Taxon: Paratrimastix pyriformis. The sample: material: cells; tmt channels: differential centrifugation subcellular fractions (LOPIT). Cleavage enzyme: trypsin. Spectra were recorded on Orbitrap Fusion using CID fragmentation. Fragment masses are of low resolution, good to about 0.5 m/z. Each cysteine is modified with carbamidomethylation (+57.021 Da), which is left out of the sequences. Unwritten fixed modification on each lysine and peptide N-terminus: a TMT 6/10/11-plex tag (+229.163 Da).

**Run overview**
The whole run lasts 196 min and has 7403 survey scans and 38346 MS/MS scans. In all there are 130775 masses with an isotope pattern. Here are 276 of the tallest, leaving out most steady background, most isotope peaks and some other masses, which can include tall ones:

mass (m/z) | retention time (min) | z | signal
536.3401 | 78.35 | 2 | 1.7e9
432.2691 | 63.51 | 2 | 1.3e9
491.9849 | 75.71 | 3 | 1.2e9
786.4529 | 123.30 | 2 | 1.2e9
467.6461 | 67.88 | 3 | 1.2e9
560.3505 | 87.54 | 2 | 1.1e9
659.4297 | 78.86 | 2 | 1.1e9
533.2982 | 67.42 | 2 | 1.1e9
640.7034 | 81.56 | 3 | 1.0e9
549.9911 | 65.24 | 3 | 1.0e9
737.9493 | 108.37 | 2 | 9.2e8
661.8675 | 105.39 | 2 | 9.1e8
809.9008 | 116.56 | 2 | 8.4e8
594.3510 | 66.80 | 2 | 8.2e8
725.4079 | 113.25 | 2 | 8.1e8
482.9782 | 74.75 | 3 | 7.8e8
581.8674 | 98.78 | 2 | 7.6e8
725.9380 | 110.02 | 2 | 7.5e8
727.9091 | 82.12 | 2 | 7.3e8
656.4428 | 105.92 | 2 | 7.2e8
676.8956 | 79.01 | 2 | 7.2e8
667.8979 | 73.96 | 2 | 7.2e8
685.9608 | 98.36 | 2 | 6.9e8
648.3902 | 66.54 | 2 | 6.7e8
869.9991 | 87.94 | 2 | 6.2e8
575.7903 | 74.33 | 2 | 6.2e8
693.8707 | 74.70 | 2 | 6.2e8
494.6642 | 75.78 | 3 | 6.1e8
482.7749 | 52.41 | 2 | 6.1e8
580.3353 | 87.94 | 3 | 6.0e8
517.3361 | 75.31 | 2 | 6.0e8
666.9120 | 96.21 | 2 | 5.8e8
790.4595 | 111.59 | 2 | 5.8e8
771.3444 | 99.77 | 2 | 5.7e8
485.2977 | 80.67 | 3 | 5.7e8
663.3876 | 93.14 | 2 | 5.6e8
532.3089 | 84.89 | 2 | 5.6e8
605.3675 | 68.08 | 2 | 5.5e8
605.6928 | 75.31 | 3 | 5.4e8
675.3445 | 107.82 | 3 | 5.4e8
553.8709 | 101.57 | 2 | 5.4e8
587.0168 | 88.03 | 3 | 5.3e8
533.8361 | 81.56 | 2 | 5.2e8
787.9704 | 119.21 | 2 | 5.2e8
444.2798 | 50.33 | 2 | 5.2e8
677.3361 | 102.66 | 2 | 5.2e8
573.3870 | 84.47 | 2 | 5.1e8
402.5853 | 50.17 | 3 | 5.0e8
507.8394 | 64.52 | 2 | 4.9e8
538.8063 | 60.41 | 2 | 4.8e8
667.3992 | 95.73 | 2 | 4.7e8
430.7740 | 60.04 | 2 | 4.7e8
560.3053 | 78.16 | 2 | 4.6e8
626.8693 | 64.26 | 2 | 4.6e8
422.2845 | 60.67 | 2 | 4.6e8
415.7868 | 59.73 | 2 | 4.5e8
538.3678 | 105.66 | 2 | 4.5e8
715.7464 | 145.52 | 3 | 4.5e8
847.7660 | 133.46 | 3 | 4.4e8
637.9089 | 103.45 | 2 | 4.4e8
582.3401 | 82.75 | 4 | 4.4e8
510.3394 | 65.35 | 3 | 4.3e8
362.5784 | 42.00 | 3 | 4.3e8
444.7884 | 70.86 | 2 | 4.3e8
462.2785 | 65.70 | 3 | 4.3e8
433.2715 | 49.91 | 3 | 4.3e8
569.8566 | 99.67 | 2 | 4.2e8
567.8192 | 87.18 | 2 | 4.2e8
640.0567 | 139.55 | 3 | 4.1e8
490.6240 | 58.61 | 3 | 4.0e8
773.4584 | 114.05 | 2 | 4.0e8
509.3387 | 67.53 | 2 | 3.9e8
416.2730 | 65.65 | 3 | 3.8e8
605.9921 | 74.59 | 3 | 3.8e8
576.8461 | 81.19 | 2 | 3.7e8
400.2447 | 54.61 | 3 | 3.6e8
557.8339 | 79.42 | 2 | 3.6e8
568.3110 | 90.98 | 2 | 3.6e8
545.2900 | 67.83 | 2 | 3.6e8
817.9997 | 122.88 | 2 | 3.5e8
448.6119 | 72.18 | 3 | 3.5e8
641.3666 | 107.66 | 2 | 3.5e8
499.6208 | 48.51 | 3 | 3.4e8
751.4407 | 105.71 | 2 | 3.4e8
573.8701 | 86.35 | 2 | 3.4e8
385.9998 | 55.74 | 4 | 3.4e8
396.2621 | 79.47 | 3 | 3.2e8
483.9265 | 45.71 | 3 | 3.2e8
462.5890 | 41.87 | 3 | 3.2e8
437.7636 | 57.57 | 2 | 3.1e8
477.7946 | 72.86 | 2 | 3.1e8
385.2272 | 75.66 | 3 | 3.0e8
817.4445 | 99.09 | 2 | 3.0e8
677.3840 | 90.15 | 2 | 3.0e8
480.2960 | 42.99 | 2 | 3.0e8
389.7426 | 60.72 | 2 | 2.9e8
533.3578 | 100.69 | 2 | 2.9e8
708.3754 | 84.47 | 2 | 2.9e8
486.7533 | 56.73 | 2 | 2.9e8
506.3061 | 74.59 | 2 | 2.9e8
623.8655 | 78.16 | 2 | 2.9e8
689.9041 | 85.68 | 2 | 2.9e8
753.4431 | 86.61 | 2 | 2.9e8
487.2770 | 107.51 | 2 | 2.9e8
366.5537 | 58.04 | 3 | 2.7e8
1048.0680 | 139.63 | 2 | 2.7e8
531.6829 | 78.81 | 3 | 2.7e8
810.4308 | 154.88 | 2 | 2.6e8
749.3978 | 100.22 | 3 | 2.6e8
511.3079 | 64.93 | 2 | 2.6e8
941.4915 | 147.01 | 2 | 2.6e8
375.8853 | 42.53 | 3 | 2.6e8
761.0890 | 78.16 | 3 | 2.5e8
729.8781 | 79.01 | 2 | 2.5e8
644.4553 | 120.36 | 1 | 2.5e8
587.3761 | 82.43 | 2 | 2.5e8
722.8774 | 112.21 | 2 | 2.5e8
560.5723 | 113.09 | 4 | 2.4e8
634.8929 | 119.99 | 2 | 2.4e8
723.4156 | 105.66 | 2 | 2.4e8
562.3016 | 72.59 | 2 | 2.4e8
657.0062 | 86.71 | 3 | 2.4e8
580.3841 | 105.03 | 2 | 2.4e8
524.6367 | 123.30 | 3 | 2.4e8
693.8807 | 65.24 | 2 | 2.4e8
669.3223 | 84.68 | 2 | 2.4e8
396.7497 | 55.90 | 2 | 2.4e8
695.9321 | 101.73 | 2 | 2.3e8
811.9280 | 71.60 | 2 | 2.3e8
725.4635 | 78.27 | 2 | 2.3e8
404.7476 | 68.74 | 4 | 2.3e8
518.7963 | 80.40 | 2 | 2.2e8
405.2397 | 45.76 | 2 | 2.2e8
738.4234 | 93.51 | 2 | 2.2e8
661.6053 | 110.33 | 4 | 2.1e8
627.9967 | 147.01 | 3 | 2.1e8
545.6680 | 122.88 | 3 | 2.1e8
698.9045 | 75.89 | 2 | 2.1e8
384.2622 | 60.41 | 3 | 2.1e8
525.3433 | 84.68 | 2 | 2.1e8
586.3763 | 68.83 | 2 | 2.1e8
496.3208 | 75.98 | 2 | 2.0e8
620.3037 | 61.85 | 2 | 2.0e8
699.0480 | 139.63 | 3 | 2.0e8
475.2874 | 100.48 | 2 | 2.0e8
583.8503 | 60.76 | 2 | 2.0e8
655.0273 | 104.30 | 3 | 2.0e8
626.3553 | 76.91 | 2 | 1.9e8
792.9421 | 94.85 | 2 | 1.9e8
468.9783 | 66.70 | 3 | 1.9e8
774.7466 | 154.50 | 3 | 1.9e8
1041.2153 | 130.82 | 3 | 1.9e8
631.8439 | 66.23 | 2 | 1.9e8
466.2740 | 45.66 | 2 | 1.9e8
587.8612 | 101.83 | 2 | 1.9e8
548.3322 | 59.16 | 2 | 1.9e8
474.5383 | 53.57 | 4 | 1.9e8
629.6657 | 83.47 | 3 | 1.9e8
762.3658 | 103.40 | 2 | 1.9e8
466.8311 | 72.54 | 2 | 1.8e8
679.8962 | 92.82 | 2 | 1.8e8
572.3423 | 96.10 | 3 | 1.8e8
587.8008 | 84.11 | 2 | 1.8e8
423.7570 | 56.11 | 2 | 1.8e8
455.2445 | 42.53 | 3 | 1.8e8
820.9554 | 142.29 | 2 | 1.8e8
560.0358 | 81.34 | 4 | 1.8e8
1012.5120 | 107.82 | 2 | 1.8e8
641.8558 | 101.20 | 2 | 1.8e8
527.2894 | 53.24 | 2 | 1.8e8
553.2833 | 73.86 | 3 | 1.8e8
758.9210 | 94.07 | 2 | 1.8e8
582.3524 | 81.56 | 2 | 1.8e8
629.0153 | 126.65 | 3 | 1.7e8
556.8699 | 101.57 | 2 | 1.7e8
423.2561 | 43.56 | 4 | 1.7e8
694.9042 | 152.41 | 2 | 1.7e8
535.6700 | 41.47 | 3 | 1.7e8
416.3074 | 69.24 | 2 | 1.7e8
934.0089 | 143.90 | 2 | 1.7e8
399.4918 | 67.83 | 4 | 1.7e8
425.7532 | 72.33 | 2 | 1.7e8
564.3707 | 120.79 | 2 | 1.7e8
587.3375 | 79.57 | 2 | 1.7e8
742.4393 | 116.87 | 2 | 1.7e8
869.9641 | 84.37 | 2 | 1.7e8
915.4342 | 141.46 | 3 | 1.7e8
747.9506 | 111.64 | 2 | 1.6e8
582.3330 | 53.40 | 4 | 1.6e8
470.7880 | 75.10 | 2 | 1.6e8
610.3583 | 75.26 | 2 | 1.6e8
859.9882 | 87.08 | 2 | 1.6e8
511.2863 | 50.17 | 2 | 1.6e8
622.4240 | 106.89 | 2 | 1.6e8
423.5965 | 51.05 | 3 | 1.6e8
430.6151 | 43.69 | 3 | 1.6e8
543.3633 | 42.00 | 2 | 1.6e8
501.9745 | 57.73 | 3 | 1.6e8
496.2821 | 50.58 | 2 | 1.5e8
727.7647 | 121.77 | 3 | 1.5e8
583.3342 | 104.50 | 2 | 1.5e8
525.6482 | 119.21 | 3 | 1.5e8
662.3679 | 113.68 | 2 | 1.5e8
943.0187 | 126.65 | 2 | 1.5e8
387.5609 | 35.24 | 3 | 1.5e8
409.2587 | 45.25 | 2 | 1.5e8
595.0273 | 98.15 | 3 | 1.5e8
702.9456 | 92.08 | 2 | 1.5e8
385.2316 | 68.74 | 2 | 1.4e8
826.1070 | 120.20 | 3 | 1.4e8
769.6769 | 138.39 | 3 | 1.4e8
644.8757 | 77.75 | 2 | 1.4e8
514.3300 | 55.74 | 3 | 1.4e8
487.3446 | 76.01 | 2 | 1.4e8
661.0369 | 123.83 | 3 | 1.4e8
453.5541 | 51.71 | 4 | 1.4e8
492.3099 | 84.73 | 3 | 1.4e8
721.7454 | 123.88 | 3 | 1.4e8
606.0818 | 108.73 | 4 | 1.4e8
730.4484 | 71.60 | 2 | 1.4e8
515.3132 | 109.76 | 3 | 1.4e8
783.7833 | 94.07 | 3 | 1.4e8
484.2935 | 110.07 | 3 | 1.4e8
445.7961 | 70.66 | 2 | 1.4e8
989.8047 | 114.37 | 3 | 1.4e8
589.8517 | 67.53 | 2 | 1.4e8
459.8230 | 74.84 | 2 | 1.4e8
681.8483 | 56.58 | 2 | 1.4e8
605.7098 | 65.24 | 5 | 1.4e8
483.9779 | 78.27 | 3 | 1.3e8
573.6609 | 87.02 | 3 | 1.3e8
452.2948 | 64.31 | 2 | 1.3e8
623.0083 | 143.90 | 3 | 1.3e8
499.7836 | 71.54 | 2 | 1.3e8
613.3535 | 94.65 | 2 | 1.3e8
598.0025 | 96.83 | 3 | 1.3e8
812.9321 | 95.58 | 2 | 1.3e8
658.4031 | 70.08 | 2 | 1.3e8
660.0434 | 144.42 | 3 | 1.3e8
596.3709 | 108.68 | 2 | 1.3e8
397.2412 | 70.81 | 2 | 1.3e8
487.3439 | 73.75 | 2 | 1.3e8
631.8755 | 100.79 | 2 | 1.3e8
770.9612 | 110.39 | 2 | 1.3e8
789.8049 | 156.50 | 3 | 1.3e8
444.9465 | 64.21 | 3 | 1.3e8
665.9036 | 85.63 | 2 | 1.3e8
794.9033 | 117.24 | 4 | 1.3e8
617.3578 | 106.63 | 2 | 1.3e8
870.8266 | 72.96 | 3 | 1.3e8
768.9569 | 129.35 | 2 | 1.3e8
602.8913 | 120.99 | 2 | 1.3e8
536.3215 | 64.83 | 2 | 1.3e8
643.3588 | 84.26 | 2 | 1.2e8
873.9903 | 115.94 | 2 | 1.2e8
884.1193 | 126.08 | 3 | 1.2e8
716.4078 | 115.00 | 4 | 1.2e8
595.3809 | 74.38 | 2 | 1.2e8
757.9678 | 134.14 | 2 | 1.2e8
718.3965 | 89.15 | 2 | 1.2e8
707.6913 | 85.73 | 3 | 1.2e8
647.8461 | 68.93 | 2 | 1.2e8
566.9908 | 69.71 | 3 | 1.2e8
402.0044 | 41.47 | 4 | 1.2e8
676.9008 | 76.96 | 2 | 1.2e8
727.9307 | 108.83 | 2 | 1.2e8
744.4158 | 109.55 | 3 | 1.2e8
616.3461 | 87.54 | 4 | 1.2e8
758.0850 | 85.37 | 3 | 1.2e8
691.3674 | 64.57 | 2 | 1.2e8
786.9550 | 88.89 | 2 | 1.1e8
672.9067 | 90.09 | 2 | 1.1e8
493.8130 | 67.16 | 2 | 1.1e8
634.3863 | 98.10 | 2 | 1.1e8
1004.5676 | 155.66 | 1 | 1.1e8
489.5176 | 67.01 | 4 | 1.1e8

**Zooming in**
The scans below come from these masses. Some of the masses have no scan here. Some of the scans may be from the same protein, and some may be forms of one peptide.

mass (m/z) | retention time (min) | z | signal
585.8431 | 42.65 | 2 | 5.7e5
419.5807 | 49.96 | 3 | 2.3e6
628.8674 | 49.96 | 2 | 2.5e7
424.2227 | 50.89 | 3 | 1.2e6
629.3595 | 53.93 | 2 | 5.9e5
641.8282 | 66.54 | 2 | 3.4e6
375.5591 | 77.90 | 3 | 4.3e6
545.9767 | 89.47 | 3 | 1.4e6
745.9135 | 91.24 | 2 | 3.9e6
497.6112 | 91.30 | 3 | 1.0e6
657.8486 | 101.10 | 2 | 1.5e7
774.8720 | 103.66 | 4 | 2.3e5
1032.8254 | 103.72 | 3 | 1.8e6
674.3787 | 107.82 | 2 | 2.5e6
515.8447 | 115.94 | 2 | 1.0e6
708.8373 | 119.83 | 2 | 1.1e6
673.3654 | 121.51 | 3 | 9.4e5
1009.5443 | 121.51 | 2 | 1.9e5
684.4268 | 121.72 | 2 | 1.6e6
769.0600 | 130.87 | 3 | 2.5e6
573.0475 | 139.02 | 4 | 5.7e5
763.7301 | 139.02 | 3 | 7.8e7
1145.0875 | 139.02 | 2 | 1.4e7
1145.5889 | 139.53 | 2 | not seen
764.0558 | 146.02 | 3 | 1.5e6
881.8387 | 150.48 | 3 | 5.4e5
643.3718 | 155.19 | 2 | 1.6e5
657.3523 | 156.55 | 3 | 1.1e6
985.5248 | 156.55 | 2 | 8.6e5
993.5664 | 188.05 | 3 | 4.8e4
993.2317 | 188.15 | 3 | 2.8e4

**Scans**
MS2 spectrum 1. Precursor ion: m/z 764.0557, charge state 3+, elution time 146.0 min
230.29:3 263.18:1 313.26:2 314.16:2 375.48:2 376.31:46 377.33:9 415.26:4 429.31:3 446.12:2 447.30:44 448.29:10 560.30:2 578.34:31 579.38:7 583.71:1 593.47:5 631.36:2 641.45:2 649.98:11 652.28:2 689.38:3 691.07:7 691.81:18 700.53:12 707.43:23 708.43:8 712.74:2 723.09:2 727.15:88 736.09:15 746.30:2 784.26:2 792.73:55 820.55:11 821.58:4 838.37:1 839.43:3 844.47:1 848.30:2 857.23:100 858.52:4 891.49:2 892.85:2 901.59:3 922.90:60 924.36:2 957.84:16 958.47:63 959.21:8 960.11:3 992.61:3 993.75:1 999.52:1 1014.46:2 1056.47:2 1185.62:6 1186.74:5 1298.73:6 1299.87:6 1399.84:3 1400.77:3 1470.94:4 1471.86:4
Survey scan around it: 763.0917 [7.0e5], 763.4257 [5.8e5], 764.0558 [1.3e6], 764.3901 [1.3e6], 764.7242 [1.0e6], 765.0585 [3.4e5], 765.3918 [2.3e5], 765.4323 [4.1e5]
Ions assigned:
ion	m/z
y1	376.31
y2	447.30
y3	578.34
y4	707.43
y5	820.55
y6	891.49
y7	992.61
b5	839.43
b7	1056.47
b8	1185.62
b8²⁺	593.47
b9	1298.73
b9²⁺	649.98
b10	1399.84
b10²⁺	700.53
b11²⁺	736.09
b12²⁺	792.73
b13²⁺	857.23
b14²⁺	922.90
y2-H2O	429.31
y3-H2O	560.30
y4-H2O	689.38
b11-H2O²⁺	727.15
b10-H2O²⁺ or b10-NH3²⁺	691.81
b15²⁺ or y15-H2O²⁺	957.84
y1 M+1	377.33
y2 M+1	448.29
y3 M+1	579.38
y4 M+1	708.43
y5 M+1	821.58
y7 M+1	993.75
b8 M+1	1186.74
b10 M+1	1400.77
Plausible peptides:
- Q[+0.9840]FFADCGEITALEMAK - favoured

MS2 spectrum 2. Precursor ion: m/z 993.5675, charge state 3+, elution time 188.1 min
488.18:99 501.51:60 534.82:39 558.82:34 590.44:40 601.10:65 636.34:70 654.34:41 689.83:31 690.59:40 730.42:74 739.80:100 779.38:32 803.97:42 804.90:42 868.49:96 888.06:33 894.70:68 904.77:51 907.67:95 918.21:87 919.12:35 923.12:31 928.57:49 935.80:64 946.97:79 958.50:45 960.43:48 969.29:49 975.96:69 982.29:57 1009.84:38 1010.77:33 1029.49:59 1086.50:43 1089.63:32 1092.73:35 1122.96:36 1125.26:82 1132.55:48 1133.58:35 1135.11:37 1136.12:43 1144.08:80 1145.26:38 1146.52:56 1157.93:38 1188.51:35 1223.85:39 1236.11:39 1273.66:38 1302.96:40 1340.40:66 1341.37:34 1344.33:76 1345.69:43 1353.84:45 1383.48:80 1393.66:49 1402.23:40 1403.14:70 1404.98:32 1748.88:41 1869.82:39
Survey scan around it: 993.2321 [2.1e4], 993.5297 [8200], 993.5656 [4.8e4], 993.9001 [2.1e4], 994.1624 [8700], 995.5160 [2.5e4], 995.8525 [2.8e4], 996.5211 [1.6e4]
Ions assigned:
ion	m/z
y4	488.18
y5	601.10
y6	730.42
y8	958.50
y9	1029.49
y10	1086.50
y18	1869.82
y18²⁺	935.80
b14²⁺	739.80
b15²⁺	803.97
b16²⁺	868.49
b17²⁺	918.21
b18²⁺	946.97
b27²⁺	1402.23
Plausible peptides:
- SAIPAGAVVLAQAVEEVGGAEVEITLVR via the M+1 peak - probable

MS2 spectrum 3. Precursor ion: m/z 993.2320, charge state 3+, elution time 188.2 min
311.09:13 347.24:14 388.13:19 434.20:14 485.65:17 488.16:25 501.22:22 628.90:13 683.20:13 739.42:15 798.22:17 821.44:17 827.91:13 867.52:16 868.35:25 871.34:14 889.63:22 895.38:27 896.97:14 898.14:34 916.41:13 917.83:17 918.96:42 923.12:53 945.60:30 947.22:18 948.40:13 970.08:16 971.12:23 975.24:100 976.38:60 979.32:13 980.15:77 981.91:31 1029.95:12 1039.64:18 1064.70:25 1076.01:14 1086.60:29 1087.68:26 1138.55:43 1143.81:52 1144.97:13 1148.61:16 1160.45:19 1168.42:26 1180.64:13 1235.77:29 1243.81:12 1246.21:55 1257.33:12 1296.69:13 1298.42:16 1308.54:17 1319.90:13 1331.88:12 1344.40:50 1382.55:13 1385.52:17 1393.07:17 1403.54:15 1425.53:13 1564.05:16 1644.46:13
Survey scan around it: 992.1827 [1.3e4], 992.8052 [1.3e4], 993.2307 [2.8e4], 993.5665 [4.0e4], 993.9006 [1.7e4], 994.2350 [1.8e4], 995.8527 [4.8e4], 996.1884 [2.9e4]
Ions assigned:
ion	m/z
y4	488.16
y10	1086.60
y11	1143.81
b2	388.13
b3	501.22
b14²⁺	739.42
b17²⁺	917.83
b19²⁺	975.24
b25²⁺	1296.69
b16²⁺ or a8	868.35
y11 M+1	1144.97
Plausible peptides:
- SAIPAGAVVLAQAVEEVGGAEVEITLVR - favoured

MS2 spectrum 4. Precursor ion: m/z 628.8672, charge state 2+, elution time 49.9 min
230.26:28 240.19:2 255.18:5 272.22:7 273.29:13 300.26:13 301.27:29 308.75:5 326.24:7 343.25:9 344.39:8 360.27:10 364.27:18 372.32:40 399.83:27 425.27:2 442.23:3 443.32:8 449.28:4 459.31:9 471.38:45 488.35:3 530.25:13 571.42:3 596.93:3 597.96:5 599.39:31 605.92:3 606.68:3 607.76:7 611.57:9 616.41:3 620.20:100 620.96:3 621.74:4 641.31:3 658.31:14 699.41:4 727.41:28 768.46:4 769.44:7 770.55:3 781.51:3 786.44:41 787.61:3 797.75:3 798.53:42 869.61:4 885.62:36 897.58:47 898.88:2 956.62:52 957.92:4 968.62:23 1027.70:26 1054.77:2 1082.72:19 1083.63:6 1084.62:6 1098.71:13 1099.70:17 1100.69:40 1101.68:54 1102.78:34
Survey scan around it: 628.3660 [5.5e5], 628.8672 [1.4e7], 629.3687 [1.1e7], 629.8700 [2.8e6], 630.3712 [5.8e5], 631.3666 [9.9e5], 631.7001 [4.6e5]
Ions assigned:
ion	m/z
y3	360.27
y4	459.31
y5	530.25
y6	658.31
y7	786.44
y8	885.62
y9	956.62
b1	301.27
b2	372.32
b3	471.38
b4	599.39
b5	727.41
b6	798.53
b7	897.58
b8	968.62
b9	1082.72
y2-NH3	272.22
y3-NH3	343.25
y4-NH3	442.23
y6-NH3	641.31
y7-H2O	768.46
y7-NH3	769.44
b6-NH3	781.51
a1	273.29
a3	443.32
a4	571.42
a7	869.61
a9	1054.77
prec-H2O²⁺	620.20
y7 M+1	787.61
b9 M+1	1083.63
Plausible peptides:
- AAVQQAVANR - secure

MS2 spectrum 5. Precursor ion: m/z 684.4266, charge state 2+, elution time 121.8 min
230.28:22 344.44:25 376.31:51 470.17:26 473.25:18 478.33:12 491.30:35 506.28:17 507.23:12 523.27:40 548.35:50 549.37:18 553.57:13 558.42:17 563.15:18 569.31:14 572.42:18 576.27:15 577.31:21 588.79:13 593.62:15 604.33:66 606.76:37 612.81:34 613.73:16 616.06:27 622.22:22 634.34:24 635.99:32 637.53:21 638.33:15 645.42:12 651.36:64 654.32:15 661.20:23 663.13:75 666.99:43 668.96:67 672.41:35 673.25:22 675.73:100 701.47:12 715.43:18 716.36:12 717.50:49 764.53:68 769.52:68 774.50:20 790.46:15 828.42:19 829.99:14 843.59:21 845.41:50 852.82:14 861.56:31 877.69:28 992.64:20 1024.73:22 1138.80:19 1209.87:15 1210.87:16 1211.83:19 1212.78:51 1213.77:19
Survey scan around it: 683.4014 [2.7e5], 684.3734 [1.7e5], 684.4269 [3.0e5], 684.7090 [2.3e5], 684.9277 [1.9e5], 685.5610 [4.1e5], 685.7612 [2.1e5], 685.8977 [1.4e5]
Ions assigned:
ion	m/z
y1	376.31
y2	523.27
y3	651.36
y4	764.53
y5	877.69
y6	1024.73
b1	344.44
b2	491.30
b3	604.33
b4	717.50
b5	845.41
b6	992.64
y2-NH3	506.28
y3-NH3	634.34
b2-H2O	473.25
b5-NH3	828.42
a3	576.27
prec-H2O²⁺	675.73
Plausible peptides:
- NFLIQFK - secure

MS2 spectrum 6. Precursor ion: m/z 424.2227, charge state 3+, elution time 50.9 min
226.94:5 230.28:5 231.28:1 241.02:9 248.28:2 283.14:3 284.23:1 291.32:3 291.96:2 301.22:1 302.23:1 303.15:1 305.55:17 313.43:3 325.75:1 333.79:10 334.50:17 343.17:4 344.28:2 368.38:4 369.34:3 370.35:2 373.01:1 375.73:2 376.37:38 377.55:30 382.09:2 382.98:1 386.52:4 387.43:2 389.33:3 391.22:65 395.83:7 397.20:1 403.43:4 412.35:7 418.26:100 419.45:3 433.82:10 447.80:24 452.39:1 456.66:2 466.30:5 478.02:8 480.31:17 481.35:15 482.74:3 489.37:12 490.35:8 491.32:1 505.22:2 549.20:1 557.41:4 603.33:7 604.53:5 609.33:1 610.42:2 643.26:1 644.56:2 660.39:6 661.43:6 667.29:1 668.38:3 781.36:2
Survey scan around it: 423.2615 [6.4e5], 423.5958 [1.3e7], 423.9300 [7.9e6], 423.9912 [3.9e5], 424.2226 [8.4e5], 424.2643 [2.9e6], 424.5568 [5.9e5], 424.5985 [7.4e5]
Ions assigned:
ion	m/z
y3	466.30
y4	603.33
y6²⁺	447.80
b3	668.38
b4²⁺	403.43
prec-H2O³⁺	418.26
Plausible peptides:
- FQYHYQR - favoured

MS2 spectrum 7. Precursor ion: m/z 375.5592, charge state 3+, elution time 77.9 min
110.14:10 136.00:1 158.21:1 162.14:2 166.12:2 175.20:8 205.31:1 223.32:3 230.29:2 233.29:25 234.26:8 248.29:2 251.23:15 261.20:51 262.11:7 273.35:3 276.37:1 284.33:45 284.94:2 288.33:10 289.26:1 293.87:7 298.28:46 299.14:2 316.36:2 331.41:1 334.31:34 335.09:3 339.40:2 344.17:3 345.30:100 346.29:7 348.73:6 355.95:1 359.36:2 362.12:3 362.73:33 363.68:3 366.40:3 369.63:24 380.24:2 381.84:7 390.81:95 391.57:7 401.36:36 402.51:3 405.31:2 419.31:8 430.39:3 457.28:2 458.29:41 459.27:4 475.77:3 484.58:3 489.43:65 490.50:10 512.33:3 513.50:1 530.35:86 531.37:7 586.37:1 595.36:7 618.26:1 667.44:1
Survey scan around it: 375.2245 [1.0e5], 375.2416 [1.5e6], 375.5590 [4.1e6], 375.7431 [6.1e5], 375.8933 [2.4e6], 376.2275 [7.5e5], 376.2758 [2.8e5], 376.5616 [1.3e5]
Ions assigned:
ion	m/z
y1	175.20
y2	288.33
y3	401.36
y4	530.35
y5	667.44
y5²⁺	334.31
b2	458.29
b3	595.36
b3²⁺	298.28
b4²⁺	362.73
b5²⁺	419.31
a2	430.39
prec-H2O³⁺	369.63
imm H	110.14
y3 M+1	402.51
b2 M+1	459.27
y4 M+1	531.37
Plausible peptides:
- IDHELIR - uncertain
- LDHEILR - uncertain
The sequence fits with Ile and with Leu.

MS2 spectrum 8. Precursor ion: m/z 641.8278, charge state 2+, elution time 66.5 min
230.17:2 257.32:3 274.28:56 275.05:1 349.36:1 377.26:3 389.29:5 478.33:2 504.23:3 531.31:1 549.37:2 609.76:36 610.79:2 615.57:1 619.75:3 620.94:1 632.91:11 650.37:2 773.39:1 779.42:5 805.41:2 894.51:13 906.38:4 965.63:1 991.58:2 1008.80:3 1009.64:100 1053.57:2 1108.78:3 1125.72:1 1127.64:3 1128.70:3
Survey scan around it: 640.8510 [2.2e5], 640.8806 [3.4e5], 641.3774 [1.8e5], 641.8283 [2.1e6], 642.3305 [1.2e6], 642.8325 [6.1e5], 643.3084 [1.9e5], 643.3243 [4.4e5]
Ions assigned:
ion	m/z
y2	274.28
y3	389.29
y4	504.23
y8	906.38
b1	377.26
b2	478.33
b3	549.37
b4	650.37
b5	779.42
b6	894.51
b7	1009.64
y2-NH3	257.32
b3-H2O	531.31
b7-H2O	991.58
prec-H2O²⁺	632.91
Plausible peptides:
- FTATEDDVR - secure

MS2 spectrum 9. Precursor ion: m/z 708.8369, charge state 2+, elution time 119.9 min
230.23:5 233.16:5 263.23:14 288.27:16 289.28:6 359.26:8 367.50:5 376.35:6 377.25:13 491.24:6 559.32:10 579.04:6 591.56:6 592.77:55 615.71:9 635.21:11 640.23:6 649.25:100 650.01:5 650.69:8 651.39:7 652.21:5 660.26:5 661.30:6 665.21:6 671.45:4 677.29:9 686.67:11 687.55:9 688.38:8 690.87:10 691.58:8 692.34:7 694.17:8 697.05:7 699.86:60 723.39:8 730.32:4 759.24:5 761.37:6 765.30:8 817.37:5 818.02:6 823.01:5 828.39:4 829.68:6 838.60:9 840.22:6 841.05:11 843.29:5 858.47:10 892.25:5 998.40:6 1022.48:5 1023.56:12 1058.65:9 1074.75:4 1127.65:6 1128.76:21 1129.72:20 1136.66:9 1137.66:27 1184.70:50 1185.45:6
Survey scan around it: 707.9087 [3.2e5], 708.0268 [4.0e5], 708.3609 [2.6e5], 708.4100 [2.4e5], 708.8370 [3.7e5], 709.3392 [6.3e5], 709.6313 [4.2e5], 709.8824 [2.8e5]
Ions assigned:
ion	m/z
y2	233.16
y6	694.17
y7	765.30
b4	723.39
b5	838.60
b6	998.40
b8	1184.70
prec-H2O²⁺	699.86
Plausible peptides:
- QFFADCGEIT - probable
- FQFADCGEIT - outside chance
The peaks leave doubt about the order of one residue pair.

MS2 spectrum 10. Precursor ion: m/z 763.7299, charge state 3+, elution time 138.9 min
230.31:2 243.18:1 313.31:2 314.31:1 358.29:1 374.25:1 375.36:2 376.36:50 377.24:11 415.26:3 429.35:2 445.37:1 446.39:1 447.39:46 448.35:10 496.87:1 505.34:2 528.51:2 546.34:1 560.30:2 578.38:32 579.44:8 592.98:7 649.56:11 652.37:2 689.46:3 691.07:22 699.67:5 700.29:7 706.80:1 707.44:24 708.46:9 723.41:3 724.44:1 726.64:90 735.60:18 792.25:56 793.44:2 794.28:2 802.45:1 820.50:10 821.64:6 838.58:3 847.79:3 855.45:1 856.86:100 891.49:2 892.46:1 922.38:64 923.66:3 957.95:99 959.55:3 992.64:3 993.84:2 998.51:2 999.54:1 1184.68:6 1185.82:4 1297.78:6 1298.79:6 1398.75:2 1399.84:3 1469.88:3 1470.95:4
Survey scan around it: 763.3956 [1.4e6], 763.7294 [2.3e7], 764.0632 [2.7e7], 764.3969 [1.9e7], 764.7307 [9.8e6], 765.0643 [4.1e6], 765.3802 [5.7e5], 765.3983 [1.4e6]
Compared with scan 9, the neutral mass is about 872.51 Da heavier. Recurring here: scan 9's b4, b5, b6 and b8.
Ions assigned:
ion	m/z
y1	376.36
y2	447.39
y3	578.38
y4	707.44
y5	820.50
y6	891.49
y7	992.64
y11²⁺	726.64
b2	505.34
b4	723.41
b5	838.58
b6	998.51
b8	1184.68
b8²⁺	592.98
b9	1297.78
b9²⁺	649.56
b10	1398.75
b11	1469.88
b11²⁺	735.60
b12²⁺	792.25
b13²⁺	856.86
b14²⁺	922.38
b15²⁺	957.95
y2-H2O	429.35
y4-H2O	689.46
b10-H2O²⁺	691.07
y1 M+1	377.24
y2 M+1	448.35
y3 M+1	579.44
y4 M+1	708.46
b4 M+1	724.44
y5 M+1	821.64
y6 M+1	892.46
y7 M+1	993.84
b6 M+1	999.54
b8 M+1	1185.82
Plausible peptides:
- QFFADCGEITALEMAK - secure

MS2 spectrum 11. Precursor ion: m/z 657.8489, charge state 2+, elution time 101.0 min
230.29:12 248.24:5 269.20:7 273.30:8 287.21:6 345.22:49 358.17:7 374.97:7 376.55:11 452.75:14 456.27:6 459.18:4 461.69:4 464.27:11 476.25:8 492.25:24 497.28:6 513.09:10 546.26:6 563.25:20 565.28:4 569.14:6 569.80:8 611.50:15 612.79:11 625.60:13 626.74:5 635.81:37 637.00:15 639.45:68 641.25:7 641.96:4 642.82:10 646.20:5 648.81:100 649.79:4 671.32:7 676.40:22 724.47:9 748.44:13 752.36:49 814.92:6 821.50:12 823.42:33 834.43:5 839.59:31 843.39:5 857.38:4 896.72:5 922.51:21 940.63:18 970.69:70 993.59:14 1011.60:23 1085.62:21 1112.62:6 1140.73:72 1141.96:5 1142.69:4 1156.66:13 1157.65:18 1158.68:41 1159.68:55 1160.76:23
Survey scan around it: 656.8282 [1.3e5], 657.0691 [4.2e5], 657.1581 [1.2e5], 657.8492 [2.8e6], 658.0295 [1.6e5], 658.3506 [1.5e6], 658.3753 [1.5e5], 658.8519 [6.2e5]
Ions assigned:
ion	m/z
y4	476.25
y5	563.25
y6	676.40
y7	823.42
y8	970.69
b1	345.22
b2	492.25
b3	639.45
b4	752.36
b5	839.59
b6	940.63
b7	1011.60
b8	1140.73
y2-NH3	287.21
y3-NH3	358.17
y4-NH3	459.18
y5-NH3	546.26
y5-H2O²⁺	273.30
b5-H2O	821.50
b6-H2O	922.51
b7-H2O	993.59
a2	464.27
a3	611.50
a4	724.47
a8	1112.62
prec-H2O²⁺	648.81
Plausible peptides:
- DFFLSTAER - secure

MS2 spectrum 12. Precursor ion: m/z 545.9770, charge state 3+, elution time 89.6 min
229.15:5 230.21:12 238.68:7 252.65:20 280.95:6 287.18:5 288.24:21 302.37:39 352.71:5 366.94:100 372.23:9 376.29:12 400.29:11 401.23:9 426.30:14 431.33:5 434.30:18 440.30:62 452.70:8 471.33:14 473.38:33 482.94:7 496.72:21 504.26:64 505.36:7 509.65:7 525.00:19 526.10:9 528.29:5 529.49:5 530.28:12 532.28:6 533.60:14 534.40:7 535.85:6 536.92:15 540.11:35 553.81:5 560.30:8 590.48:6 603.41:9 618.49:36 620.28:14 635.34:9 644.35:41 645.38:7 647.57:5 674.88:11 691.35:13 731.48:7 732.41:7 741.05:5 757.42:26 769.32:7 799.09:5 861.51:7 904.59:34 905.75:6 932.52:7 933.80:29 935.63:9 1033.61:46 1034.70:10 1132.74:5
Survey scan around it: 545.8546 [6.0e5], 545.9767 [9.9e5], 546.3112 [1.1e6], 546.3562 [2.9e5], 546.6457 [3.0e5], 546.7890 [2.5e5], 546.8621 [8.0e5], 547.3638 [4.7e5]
Ions assigned:
ion	m/z
y2	288.24
y3	401.23
y4	530.28
y5	644.35
y6	757.42
y7	904.59
y7²⁺	452.70
y8	1033.61
y9	1132.74
y10²⁺	635.34
b2	504.26
b2²⁺	252.65
b3	603.41
b3²⁺	302.37
b4	732.41
b4²⁺	366.94
b5²⁺	440.30
b6²⁺	496.72
b7²⁺	553.81
b8²⁺	618.49
b9²⁺	674.88
b10²⁺	731.48
b5-H2O	861.51
b5-H2O²⁺	431.33
prec-H2O³⁺	540.11
b2 M+1	505.36
y5 M+1	645.38
y7 M+1	905.75
y8 M+1	1034.70
Plausible peptides:
- HHVEFLNELLR - secure

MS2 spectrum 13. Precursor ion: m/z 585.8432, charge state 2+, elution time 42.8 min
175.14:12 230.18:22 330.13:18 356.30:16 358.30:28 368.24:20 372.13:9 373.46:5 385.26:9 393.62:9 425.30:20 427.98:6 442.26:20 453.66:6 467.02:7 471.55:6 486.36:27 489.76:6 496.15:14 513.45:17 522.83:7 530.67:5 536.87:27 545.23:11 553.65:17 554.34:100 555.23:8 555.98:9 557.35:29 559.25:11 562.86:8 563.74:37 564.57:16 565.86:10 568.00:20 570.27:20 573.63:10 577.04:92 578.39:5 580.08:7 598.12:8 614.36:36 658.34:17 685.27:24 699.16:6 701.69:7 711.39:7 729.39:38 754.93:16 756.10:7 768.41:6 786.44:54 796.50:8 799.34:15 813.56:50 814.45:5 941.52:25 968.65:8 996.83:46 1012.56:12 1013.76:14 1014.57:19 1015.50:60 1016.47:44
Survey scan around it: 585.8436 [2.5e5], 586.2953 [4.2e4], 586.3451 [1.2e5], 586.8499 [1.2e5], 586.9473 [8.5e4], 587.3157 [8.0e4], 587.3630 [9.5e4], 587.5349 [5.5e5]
Ions assigned:
ion	m/z
y1	175.14
y3	385.26
y4	442.26
y5	513.45
y6	614.36
y7	685.27
y8	813.56
b1	358.30
b2	486.36
b3	557.35
b4	658.34
b5	729.39
b6	786.44
y3-NH3	368.24
y4-NH3	425.30
b5-H2O	711.39
b6-H2O	768.41
prec-H2O²⁺	577.04
y8 M+1	814.45
Plausible peptides:
- QQATAGPIR - secure

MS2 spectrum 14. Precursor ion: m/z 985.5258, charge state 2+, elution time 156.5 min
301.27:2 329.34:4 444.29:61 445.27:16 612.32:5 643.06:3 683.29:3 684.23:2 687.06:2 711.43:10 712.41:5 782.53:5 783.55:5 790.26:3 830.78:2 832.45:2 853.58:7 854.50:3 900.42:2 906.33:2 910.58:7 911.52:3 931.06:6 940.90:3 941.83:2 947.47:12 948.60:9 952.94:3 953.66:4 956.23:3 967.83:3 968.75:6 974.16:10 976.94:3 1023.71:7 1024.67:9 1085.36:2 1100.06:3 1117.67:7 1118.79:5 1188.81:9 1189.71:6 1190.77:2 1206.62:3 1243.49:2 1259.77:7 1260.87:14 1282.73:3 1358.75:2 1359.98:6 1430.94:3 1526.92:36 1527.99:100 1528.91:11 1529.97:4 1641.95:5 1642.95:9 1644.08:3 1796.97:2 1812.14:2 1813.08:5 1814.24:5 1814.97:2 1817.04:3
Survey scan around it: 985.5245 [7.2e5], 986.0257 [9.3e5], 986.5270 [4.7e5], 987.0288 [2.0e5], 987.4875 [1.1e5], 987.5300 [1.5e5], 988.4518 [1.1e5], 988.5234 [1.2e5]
Ions assigned:
ion	m/z
y7	947.47
y9	1117.67
y10	1188.81
y11	1259.77
y12	1358.75
y14	1526.92
y15	1641.95
b1	329.34
b2	444.29
b4	612.32
b5	711.43
b6	782.53
b7	853.58
b8	910.58
b9	1023.71
b12	1430.94
y6-H2O	832.45
a1	301.27
b2 M+1	445.27
b5 M+1	712.41
b7 M+1	854.50
b8 M+1	911.52
y7 M+1	948.60
y9 M+1	1118.79
y10 M+1	1189.71
Plausible peptides:
- VDPAVAAGLPFYSFMR - secure

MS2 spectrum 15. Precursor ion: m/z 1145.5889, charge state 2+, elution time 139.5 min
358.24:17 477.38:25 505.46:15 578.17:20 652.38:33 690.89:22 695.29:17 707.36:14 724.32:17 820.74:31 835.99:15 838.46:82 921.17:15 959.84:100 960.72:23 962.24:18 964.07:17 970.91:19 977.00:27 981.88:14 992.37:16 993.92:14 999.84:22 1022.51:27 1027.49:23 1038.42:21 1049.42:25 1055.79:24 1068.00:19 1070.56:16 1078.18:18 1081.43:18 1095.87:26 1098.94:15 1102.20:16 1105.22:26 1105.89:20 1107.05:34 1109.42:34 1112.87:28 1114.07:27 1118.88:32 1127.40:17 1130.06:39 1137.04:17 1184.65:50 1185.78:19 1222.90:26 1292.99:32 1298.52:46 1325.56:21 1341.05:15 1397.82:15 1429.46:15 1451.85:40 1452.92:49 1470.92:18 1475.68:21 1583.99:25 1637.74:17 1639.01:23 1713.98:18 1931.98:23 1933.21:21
Ions assigned:
ion	m/z
y4	707.36
y5	820.74
y8	1105.89
y11	1451.85
y13	1637.74
y15	1931.98
b1	358.24
b2	505.46
b3	652.38
b5	838.46
b7	1055.79
b8	1184.65
b7-NH3	1038.42
a2	477.38
a7	1027.49
b8 M+1	1185.78
Plausible peptides:
- QFFADCGEITALEMAK via the M+1 peak - secure

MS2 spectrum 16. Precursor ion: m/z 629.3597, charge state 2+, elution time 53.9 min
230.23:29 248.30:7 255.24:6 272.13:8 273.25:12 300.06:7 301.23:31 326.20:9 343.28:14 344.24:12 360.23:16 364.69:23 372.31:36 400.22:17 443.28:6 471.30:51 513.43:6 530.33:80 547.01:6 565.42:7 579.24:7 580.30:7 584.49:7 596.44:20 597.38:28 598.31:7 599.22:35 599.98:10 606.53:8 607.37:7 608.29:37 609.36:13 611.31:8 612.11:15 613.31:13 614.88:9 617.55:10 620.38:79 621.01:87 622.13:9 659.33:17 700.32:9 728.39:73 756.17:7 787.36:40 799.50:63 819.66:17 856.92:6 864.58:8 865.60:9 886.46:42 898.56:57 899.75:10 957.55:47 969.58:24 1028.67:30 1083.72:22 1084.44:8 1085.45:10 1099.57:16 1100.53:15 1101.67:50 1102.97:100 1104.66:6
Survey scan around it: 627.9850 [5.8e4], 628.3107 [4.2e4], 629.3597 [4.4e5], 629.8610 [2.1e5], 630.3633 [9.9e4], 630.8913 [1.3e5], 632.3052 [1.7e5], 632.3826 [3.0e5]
Relative to scan 4, this peptide measures about 0.98 Da heavier. Shared peaks include that scan's b1, b2, b3, y3 and y5.
Ions assigned:
ion	m/z
y3	360.23
y5	530.33
y6	659.33
y7	787.36
y8	886.46
y9	957.55
b1	301.23
b2	372.31
b3	471.30
b5	728.39
b6	799.50
b7	898.56
b8	969.58
b9	1083.72
y2-NH3	272.13
y3-NH3	343.28
y5-NH3	513.43
a1	273.25
a3	443.28
prec-H2O²⁺	620.38
b7 M+1	899.75
Plausible peptides:
- AAVQQ[+0.9840]AVANR - secure

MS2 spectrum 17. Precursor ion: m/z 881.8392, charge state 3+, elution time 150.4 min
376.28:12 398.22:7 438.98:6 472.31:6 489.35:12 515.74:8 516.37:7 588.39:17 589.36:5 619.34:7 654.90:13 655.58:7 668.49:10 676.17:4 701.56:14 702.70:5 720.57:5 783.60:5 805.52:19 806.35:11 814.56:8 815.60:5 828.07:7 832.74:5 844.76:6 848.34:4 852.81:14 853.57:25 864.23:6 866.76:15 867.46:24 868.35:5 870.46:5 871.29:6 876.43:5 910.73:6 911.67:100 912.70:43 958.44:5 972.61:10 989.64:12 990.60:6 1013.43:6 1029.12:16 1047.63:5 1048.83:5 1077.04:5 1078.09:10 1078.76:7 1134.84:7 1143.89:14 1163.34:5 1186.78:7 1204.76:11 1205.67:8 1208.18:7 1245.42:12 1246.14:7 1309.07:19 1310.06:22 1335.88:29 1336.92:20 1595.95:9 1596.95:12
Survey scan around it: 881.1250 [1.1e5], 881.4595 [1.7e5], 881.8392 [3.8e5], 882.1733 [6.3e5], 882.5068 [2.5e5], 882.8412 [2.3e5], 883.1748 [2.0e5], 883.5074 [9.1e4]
Ions assigned:
ion	m/z
y1	376.28
y2	489.35
y3	588.39
y4	701.56
y5	814.56
y6	911.67
y7	1048.83
y9	1309.07
y9²⁺	654.90
y10²⁺	720.57
y12²⁺	828.07
y16²⁺	1013.43
b2	472.31
b3	619.34
b5	805.52
b6	876.43
b7	989.64
b9	1204.76
b10	1335.88
b10²⁺	668.49
b12	1595.95
b13²⁺	866.76
b17²⁺	1078.09
b9-H2O	1186.78
y3 M+1	589.36
y4 M+1	702.70
b5 M+1	806.35
y5 M+1	815.60
y6 M+1	912.70
b7 M+1	990.60
b9 M+1	1205.67
b10 M+1	1336.92
Plausible peptides:
- ELFGEAISQMPYHPLLVLK - secure

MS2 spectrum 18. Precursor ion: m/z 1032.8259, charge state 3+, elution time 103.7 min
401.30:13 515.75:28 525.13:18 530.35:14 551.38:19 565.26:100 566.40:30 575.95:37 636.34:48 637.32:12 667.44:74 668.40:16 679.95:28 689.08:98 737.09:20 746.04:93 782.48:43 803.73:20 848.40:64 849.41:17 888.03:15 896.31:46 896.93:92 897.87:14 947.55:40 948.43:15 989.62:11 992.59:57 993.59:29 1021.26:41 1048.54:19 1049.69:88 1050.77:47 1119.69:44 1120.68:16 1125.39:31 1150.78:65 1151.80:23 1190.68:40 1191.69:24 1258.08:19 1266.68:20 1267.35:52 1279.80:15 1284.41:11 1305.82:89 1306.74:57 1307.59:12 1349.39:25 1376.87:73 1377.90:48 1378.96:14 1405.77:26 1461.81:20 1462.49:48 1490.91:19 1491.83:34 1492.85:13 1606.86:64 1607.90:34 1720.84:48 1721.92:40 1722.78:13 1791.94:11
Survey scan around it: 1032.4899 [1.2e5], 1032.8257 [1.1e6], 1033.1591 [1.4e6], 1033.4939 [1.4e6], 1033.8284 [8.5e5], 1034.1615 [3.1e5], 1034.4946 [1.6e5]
Ions assigned:
ion	m/z
y3	401.30
y4	530.35
y5	667.44
y6	782.48
y8	992.59
y9	1049.69
y10	1150.78
y10²⁺	575.95
y11	1279.80
y12	1376.87
y12²⁺	689.08
y13	1490.91
y13²⁺	746.04
y14²⁺	803.73
y16	1791.94
y18²⁺	989.62
y21²⁺	1125.39
y24²⁺	1266.68
b3	565.26
b4	636.34
b6	848.40
b7	947.55
b8	1048.54
b9	1119.69
b10	1190.68
b11	1305.82
b13	1491.83
b14	1606.86
b15	1720.84
b23²⁺	1284.41
b26²⁺	1461.81
y13-H2O²⁺	737.09
b8²⁺ or y9²⁺	525.13
y16²⁺ or y26-H2O³⁺	896.31
b3 M+1	566.40
b4 M+1	637.32
y5 M+1	668.40
b6 M+1	849.41
b7 M+1	948.43
y8 M+1	993.59
y9 M+1	1050.77
b9 M+1	1120.68
y10 M+1	1151.80
b10 M+1	1191.69
b11 M+1	1306.74
y12 M+1	1377.90
b13 M+1	1492.85
b14 M+1	1607.90
b15 M+1	1721.92
Plausible peptides:
- YGDAPDVTAADGEDNPETGPIDHELIR - secure

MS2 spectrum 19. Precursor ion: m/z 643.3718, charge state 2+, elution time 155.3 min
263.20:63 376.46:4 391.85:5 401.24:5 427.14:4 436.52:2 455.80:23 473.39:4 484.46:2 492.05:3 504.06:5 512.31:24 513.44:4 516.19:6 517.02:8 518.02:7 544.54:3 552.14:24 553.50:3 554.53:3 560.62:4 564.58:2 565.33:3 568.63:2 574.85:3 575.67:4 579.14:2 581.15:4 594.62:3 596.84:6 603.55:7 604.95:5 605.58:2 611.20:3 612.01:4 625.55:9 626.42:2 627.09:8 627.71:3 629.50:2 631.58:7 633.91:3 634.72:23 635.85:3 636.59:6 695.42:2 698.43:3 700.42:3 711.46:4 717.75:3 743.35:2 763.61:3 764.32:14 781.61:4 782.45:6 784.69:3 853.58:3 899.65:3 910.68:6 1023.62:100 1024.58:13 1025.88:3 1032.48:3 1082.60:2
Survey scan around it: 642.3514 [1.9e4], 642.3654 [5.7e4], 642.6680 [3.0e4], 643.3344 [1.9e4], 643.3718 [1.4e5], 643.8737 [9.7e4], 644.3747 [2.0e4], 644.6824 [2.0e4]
Relative to scan 14, the neutral mass is about 684.31 Da lighter. Shared peaks include scan 14's b5, b6, b7, b8 and b9. Moved by the same mass: scan 14's y7 to 263.20 (y2 here).
Ions assigned:
ion	m/z
y2	263.20
b5	711.46
b6	782.45
b7	853.58
b8	910.68
b9	1023.62
b6-H2O	764.32
prec-H2O²⁺	634.72
b9 M+1	1024.58
Plausible peptides:
- VDPAVAAGLPF - secure

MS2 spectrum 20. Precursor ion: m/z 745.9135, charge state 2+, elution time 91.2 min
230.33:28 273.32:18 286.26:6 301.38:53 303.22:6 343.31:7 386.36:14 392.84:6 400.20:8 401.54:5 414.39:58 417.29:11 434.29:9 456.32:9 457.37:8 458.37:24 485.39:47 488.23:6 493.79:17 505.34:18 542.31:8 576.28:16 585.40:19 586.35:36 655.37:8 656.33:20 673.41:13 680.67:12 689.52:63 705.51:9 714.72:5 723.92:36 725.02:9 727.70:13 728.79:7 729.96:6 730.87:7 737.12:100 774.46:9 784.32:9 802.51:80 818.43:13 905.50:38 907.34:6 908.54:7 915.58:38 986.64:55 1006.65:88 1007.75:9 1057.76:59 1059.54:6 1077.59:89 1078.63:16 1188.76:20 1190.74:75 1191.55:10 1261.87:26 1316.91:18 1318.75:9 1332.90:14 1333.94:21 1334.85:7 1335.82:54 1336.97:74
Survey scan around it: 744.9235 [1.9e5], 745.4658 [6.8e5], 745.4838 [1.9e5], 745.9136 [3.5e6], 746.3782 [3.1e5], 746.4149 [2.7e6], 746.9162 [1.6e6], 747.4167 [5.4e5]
Ions assigned:
ion	m/z
y2	303.22
y3	434.29
y4	505.34
y5	576.28
y6	689.52
y7	818.43
y8	905.50
y9	1006.65
y10	1077.59
y11	1190.74
b1	301.38
b2	414.39
b3	485.39
b4	586.35
b5	673.41
b6	802.51
b7	915.58
b8	986.64
b9	1057.76
b10	1188.76
b11	1316.91
y2-NH3	286.26
y3-NH3	417.29
y4-NH3	488.23
y10-H2O	1059.54
b5-H2O	655.37
a1	273.32
a2	386.36
prec-H2O²⁺	737.12
y9 M+1	1007.75
y10 M+1	1078.63
y11 M+1	1191.55
Plausible peptides:
- ALATSELAAMQR - secure

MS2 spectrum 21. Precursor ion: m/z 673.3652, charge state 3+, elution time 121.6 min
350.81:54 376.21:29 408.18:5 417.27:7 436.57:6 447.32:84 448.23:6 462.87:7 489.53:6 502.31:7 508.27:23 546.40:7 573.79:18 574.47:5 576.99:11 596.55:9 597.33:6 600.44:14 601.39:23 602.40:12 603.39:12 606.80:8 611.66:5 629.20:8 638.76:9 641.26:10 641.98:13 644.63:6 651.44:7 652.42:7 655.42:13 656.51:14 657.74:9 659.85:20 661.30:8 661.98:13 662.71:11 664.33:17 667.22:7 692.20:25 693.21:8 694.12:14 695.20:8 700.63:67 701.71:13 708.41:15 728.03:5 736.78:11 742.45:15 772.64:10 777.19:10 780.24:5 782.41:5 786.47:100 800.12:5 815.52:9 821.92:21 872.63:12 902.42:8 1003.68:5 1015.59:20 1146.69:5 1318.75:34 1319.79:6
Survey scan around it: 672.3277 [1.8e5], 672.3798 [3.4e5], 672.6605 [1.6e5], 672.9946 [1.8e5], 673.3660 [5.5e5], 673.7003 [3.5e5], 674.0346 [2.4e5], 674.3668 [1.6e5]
Ions assigned:
ion	m/z
y1	376.21
y2	447.32
y3	546.40
y5	700.63
y5²⁺	350.81
y6	815.52
y7	872.63
y8	1003.68
y8²⁺	502.31
y10²⁺	638.76
b4	629.20
b5	742.45
b6	902.42
b7	1015.59
b7²⁺	508.27
b8	1146.69
b8²⁺	573.79
b10	1318.75
b10²⁺	659.85
b11²⁺	708.41
b12²⁺	736.78
b13²⁺	786.47
b14²⁺	821.92
y13-H2O²⁺	800.12
b12-H2O²⁺	728.03
a4	601.39
y2 M+1	448.23
y5 M+1	701.71
b10 M+1	1319.79
Plausible peptides:
- GDLNICLMGDPGVAK - secure

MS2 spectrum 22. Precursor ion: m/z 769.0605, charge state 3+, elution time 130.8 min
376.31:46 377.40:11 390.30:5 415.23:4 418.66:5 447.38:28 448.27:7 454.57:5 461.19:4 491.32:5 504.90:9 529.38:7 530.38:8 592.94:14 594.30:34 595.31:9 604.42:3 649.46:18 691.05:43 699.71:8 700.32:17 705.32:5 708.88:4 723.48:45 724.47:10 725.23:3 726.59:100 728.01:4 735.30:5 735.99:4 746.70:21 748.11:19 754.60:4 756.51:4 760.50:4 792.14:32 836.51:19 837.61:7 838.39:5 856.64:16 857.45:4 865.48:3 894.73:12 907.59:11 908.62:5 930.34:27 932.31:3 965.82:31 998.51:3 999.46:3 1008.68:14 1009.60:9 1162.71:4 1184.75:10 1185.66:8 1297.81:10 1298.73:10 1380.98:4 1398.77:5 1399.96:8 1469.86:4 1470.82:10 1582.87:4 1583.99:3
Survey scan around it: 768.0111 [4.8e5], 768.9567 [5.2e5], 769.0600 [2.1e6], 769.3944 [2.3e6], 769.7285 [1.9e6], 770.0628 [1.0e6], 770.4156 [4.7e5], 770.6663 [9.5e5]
Against scan 10, this peptide measures about 15.99 Da heavier. Recurring here: scan 10's b8²⁺, b9, b9²⁺, b10, b11, b13²⁺, y1 and y2. Moved by the same mass, divided by the ion's charge: that scan's b14²⁺ to 930.34, b15²⁺ to 965.82, y3 to 594.30, y5 to 836.51, y6 to 907.59.
Ions assigned:
ion	m/z
y1	376.31
y2	447.38
y3	594.30
y5	836.51
y6	907.59
y6²⁺	454.57
y7	1008.68
y7²⁺	504.90
b6	998.51
b8²⁺	592.94
b9	1297.81
b9²⁺	649.46
b10	1398.77
b10²⁺	700.32
b11	1469.86
b13²⁺	856.64
b14²⁺	930.34
b15²⁺	965.82
b10-H2O²⁺	691.05
b11-H2O²⁺	726.59
y4 or b4	723.48
y12²⁺ or b12²⁺	792.14
y1 M+1	377.40
y2 M+1	448.27
y3 M+1	595.31
y5 M+1	837.61
y6 M+1	908.62
y7 M+1	1009.60
Plausible peptides:
- QFFADCGEITALEM[+15.9949]AK - secure

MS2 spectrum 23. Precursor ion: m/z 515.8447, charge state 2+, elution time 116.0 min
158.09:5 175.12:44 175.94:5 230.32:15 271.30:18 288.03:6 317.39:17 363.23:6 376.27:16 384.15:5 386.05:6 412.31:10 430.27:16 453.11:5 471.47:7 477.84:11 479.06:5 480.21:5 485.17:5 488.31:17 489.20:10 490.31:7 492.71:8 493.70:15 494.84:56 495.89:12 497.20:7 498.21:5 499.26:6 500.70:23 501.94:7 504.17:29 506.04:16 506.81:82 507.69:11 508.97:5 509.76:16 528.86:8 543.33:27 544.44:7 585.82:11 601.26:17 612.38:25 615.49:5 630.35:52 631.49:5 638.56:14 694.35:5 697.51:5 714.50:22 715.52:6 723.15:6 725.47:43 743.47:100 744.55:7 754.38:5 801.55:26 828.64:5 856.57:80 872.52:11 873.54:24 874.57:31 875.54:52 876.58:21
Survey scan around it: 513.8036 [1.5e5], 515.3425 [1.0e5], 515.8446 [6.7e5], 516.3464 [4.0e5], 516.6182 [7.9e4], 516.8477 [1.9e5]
Ions assigned:
ion	m/z
y1	175.12
y4	488.31
y5	601.26
y6	714.50
b2	430.27
b3	543.33
b4	630.35
b5	743.47
b6	856.57
y1-NH3	158.09
y3-NH3	384.15
y6-NH3	697.51
b2-H2O	412.31
b4-H2O	612.38
b5-H2O	725.47
a6	828.64
prec-H2O²⁺	506.81
b3 M+1	544.44
b4 M+1	631.49
b5 M+1	744.55
Plausible peptides:
- SLLSILR - secure

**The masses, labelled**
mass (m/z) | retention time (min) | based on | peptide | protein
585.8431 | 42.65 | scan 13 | QQATAGPIR | isoleucine--tRNA ligase (A0ABQ8UWE3)
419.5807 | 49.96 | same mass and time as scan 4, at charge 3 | AAVQQAVANR | isoleucine--tRNA ligase (A0ABQ8UWE3)
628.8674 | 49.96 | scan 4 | AAVQQAVANR | isoleucine--tRNA ligase (A0ABQ8UWE3)
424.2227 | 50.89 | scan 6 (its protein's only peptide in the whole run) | FQYHYQR (uncertain) | Uncharacterized protein (A0ABQ8UR89), if the peptide is right (rests on one peptide)
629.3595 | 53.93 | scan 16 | AAVQQ[+0.9840]AVANR | isoleucine--tRNA ligase (A0ABQ8UWE3)
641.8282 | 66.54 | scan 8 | FTATEDDVR | RNA binding protein (A0ABQ8UYD9)
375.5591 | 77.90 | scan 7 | IDHELIR (I or L uncertain) | DNA helicase (A0ABQ8UJ77)
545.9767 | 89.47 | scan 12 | HHVEFLNELLR | RNA helicase (A0ABQ8U7N6)
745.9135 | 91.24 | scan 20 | ALATSELAAMQR | RNA helicase (A0ABQ8U7N6)
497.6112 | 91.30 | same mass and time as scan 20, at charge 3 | ALATSELAAMQR | RNA helicase (A0ABQ8U7N6)
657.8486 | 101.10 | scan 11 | DFFLSTAER | isoleucine--tRNA ligase (A0ABQ8UWE3)
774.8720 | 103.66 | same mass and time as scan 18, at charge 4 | YGDAPDVTAADGEDNPETGPIDHELIR | DNA helicase (A0ABQ8UJ77)
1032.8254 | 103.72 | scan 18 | YGDAPDVTAADGEDNPETGPIDHELIR | DNA helicase (A0ABQ8UJ77)
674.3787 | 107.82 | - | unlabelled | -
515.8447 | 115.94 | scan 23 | SLLSILR | DNA helicase (A0ABQ8UJ77)
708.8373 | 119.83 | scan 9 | QFFADCGEIT | RNA binding protein (A0ABQ8UYD9)
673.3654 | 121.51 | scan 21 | GDLNICLMGDPGVAK | DNA helicase (A0ABQ8UJ77)
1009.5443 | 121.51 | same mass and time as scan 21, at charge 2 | GDLNICLMGDPGVAK | DNA helicase (A0ABQ8UJ77)
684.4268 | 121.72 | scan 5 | NFLIQFK | DNA helicase (A0ABQ8UJ77)
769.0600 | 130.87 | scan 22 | QFFADCGEITALEM[+15.9949]AK | RNA binding protein (A0ABQ8UYD9)
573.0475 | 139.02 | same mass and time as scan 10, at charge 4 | QFFADCGEITALEMAK | RNA binding protein (A0ABQ8UYD9)
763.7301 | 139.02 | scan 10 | QFFADCGEITALEMAK | RNA binding protein (A0ABQ8UYD9)
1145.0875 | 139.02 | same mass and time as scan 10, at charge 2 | QFFADCGEITALEMAK | RNA binding protein (A0ABQ8UYD9)
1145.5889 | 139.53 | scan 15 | QFFADCGEITALEMAK via the M+1 peak | RNA binding protein (A0ABQ8UYD9)
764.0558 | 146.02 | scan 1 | Q[+0.9840]FFADCGEITALEMAK (uncertain) | RNA binding protein (A0ABQ8UYD9), if the peptide is right
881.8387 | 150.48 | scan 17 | ELFGEAISQMPYHPLLVLK | RNA helicase (A0ABQ8U7N6)
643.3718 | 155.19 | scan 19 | VDPAVAAGLPF | TLC domain (A0ABQ8UTV7)
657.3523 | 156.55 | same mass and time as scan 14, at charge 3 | VDPAVAAGLPFYSFMR | TLC domain (A0ABQ8UTV7)
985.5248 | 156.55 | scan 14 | VDPAVAAGLPFYSFMR | TLC domain (A0ABQ8UTV7)
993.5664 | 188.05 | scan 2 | SAIPAGAVVLAQAVEEVGGAEVEITLVR via the M+1 peak | isoleucine--tRNA ligase (A0ABQ8UWE3)
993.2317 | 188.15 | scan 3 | SAIPAGAVVLAQAVEEVGGAEVEITLVR (uncertain) | isoleucine--tRNA ligase (A0ABQ8UWE3), if the peptide is right

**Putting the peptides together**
- Scans 2, 4, 11, 13 and 16: 4 peptides of isoleucine--tRNA ligase (PAPYR_809, A0ABQ8UWE3). These scans cover residues 979-988, 1004-1031, 1058-1066 and 1081-1089 of its 1092 residues. Scan 3 may belong here too.
- Scans 5, 7, 18, 21 and 23: 5 peptides of DNA helicase (PAPYR_6963, A0ABQ8UJ77). These scans cover residues 19-25, 315-329, 502-528 and 574-580 of its 668 residues.
- Scans 8, 9, 10, 15 and 22: 3 peptides of RNA binding protein (PAPYR_1901, A0ABQ8UYD9). These scans cover residues 121-145 of its 358 residues. Scan 1 may belong here too.
- Scans 12, 17 and 20: 3 peptides of RNA helicase (PAPYR_9742, A0ABQ8U7N6). These scans cover residues 123-133, 277-288 and 314-332 of its 753 residues.
- Scans 14 and 19: 2 peptides of TLC domain (PAPYR_1922, A0ABQ8UTV7). These scans cover residues 210-225 of its 276 residues.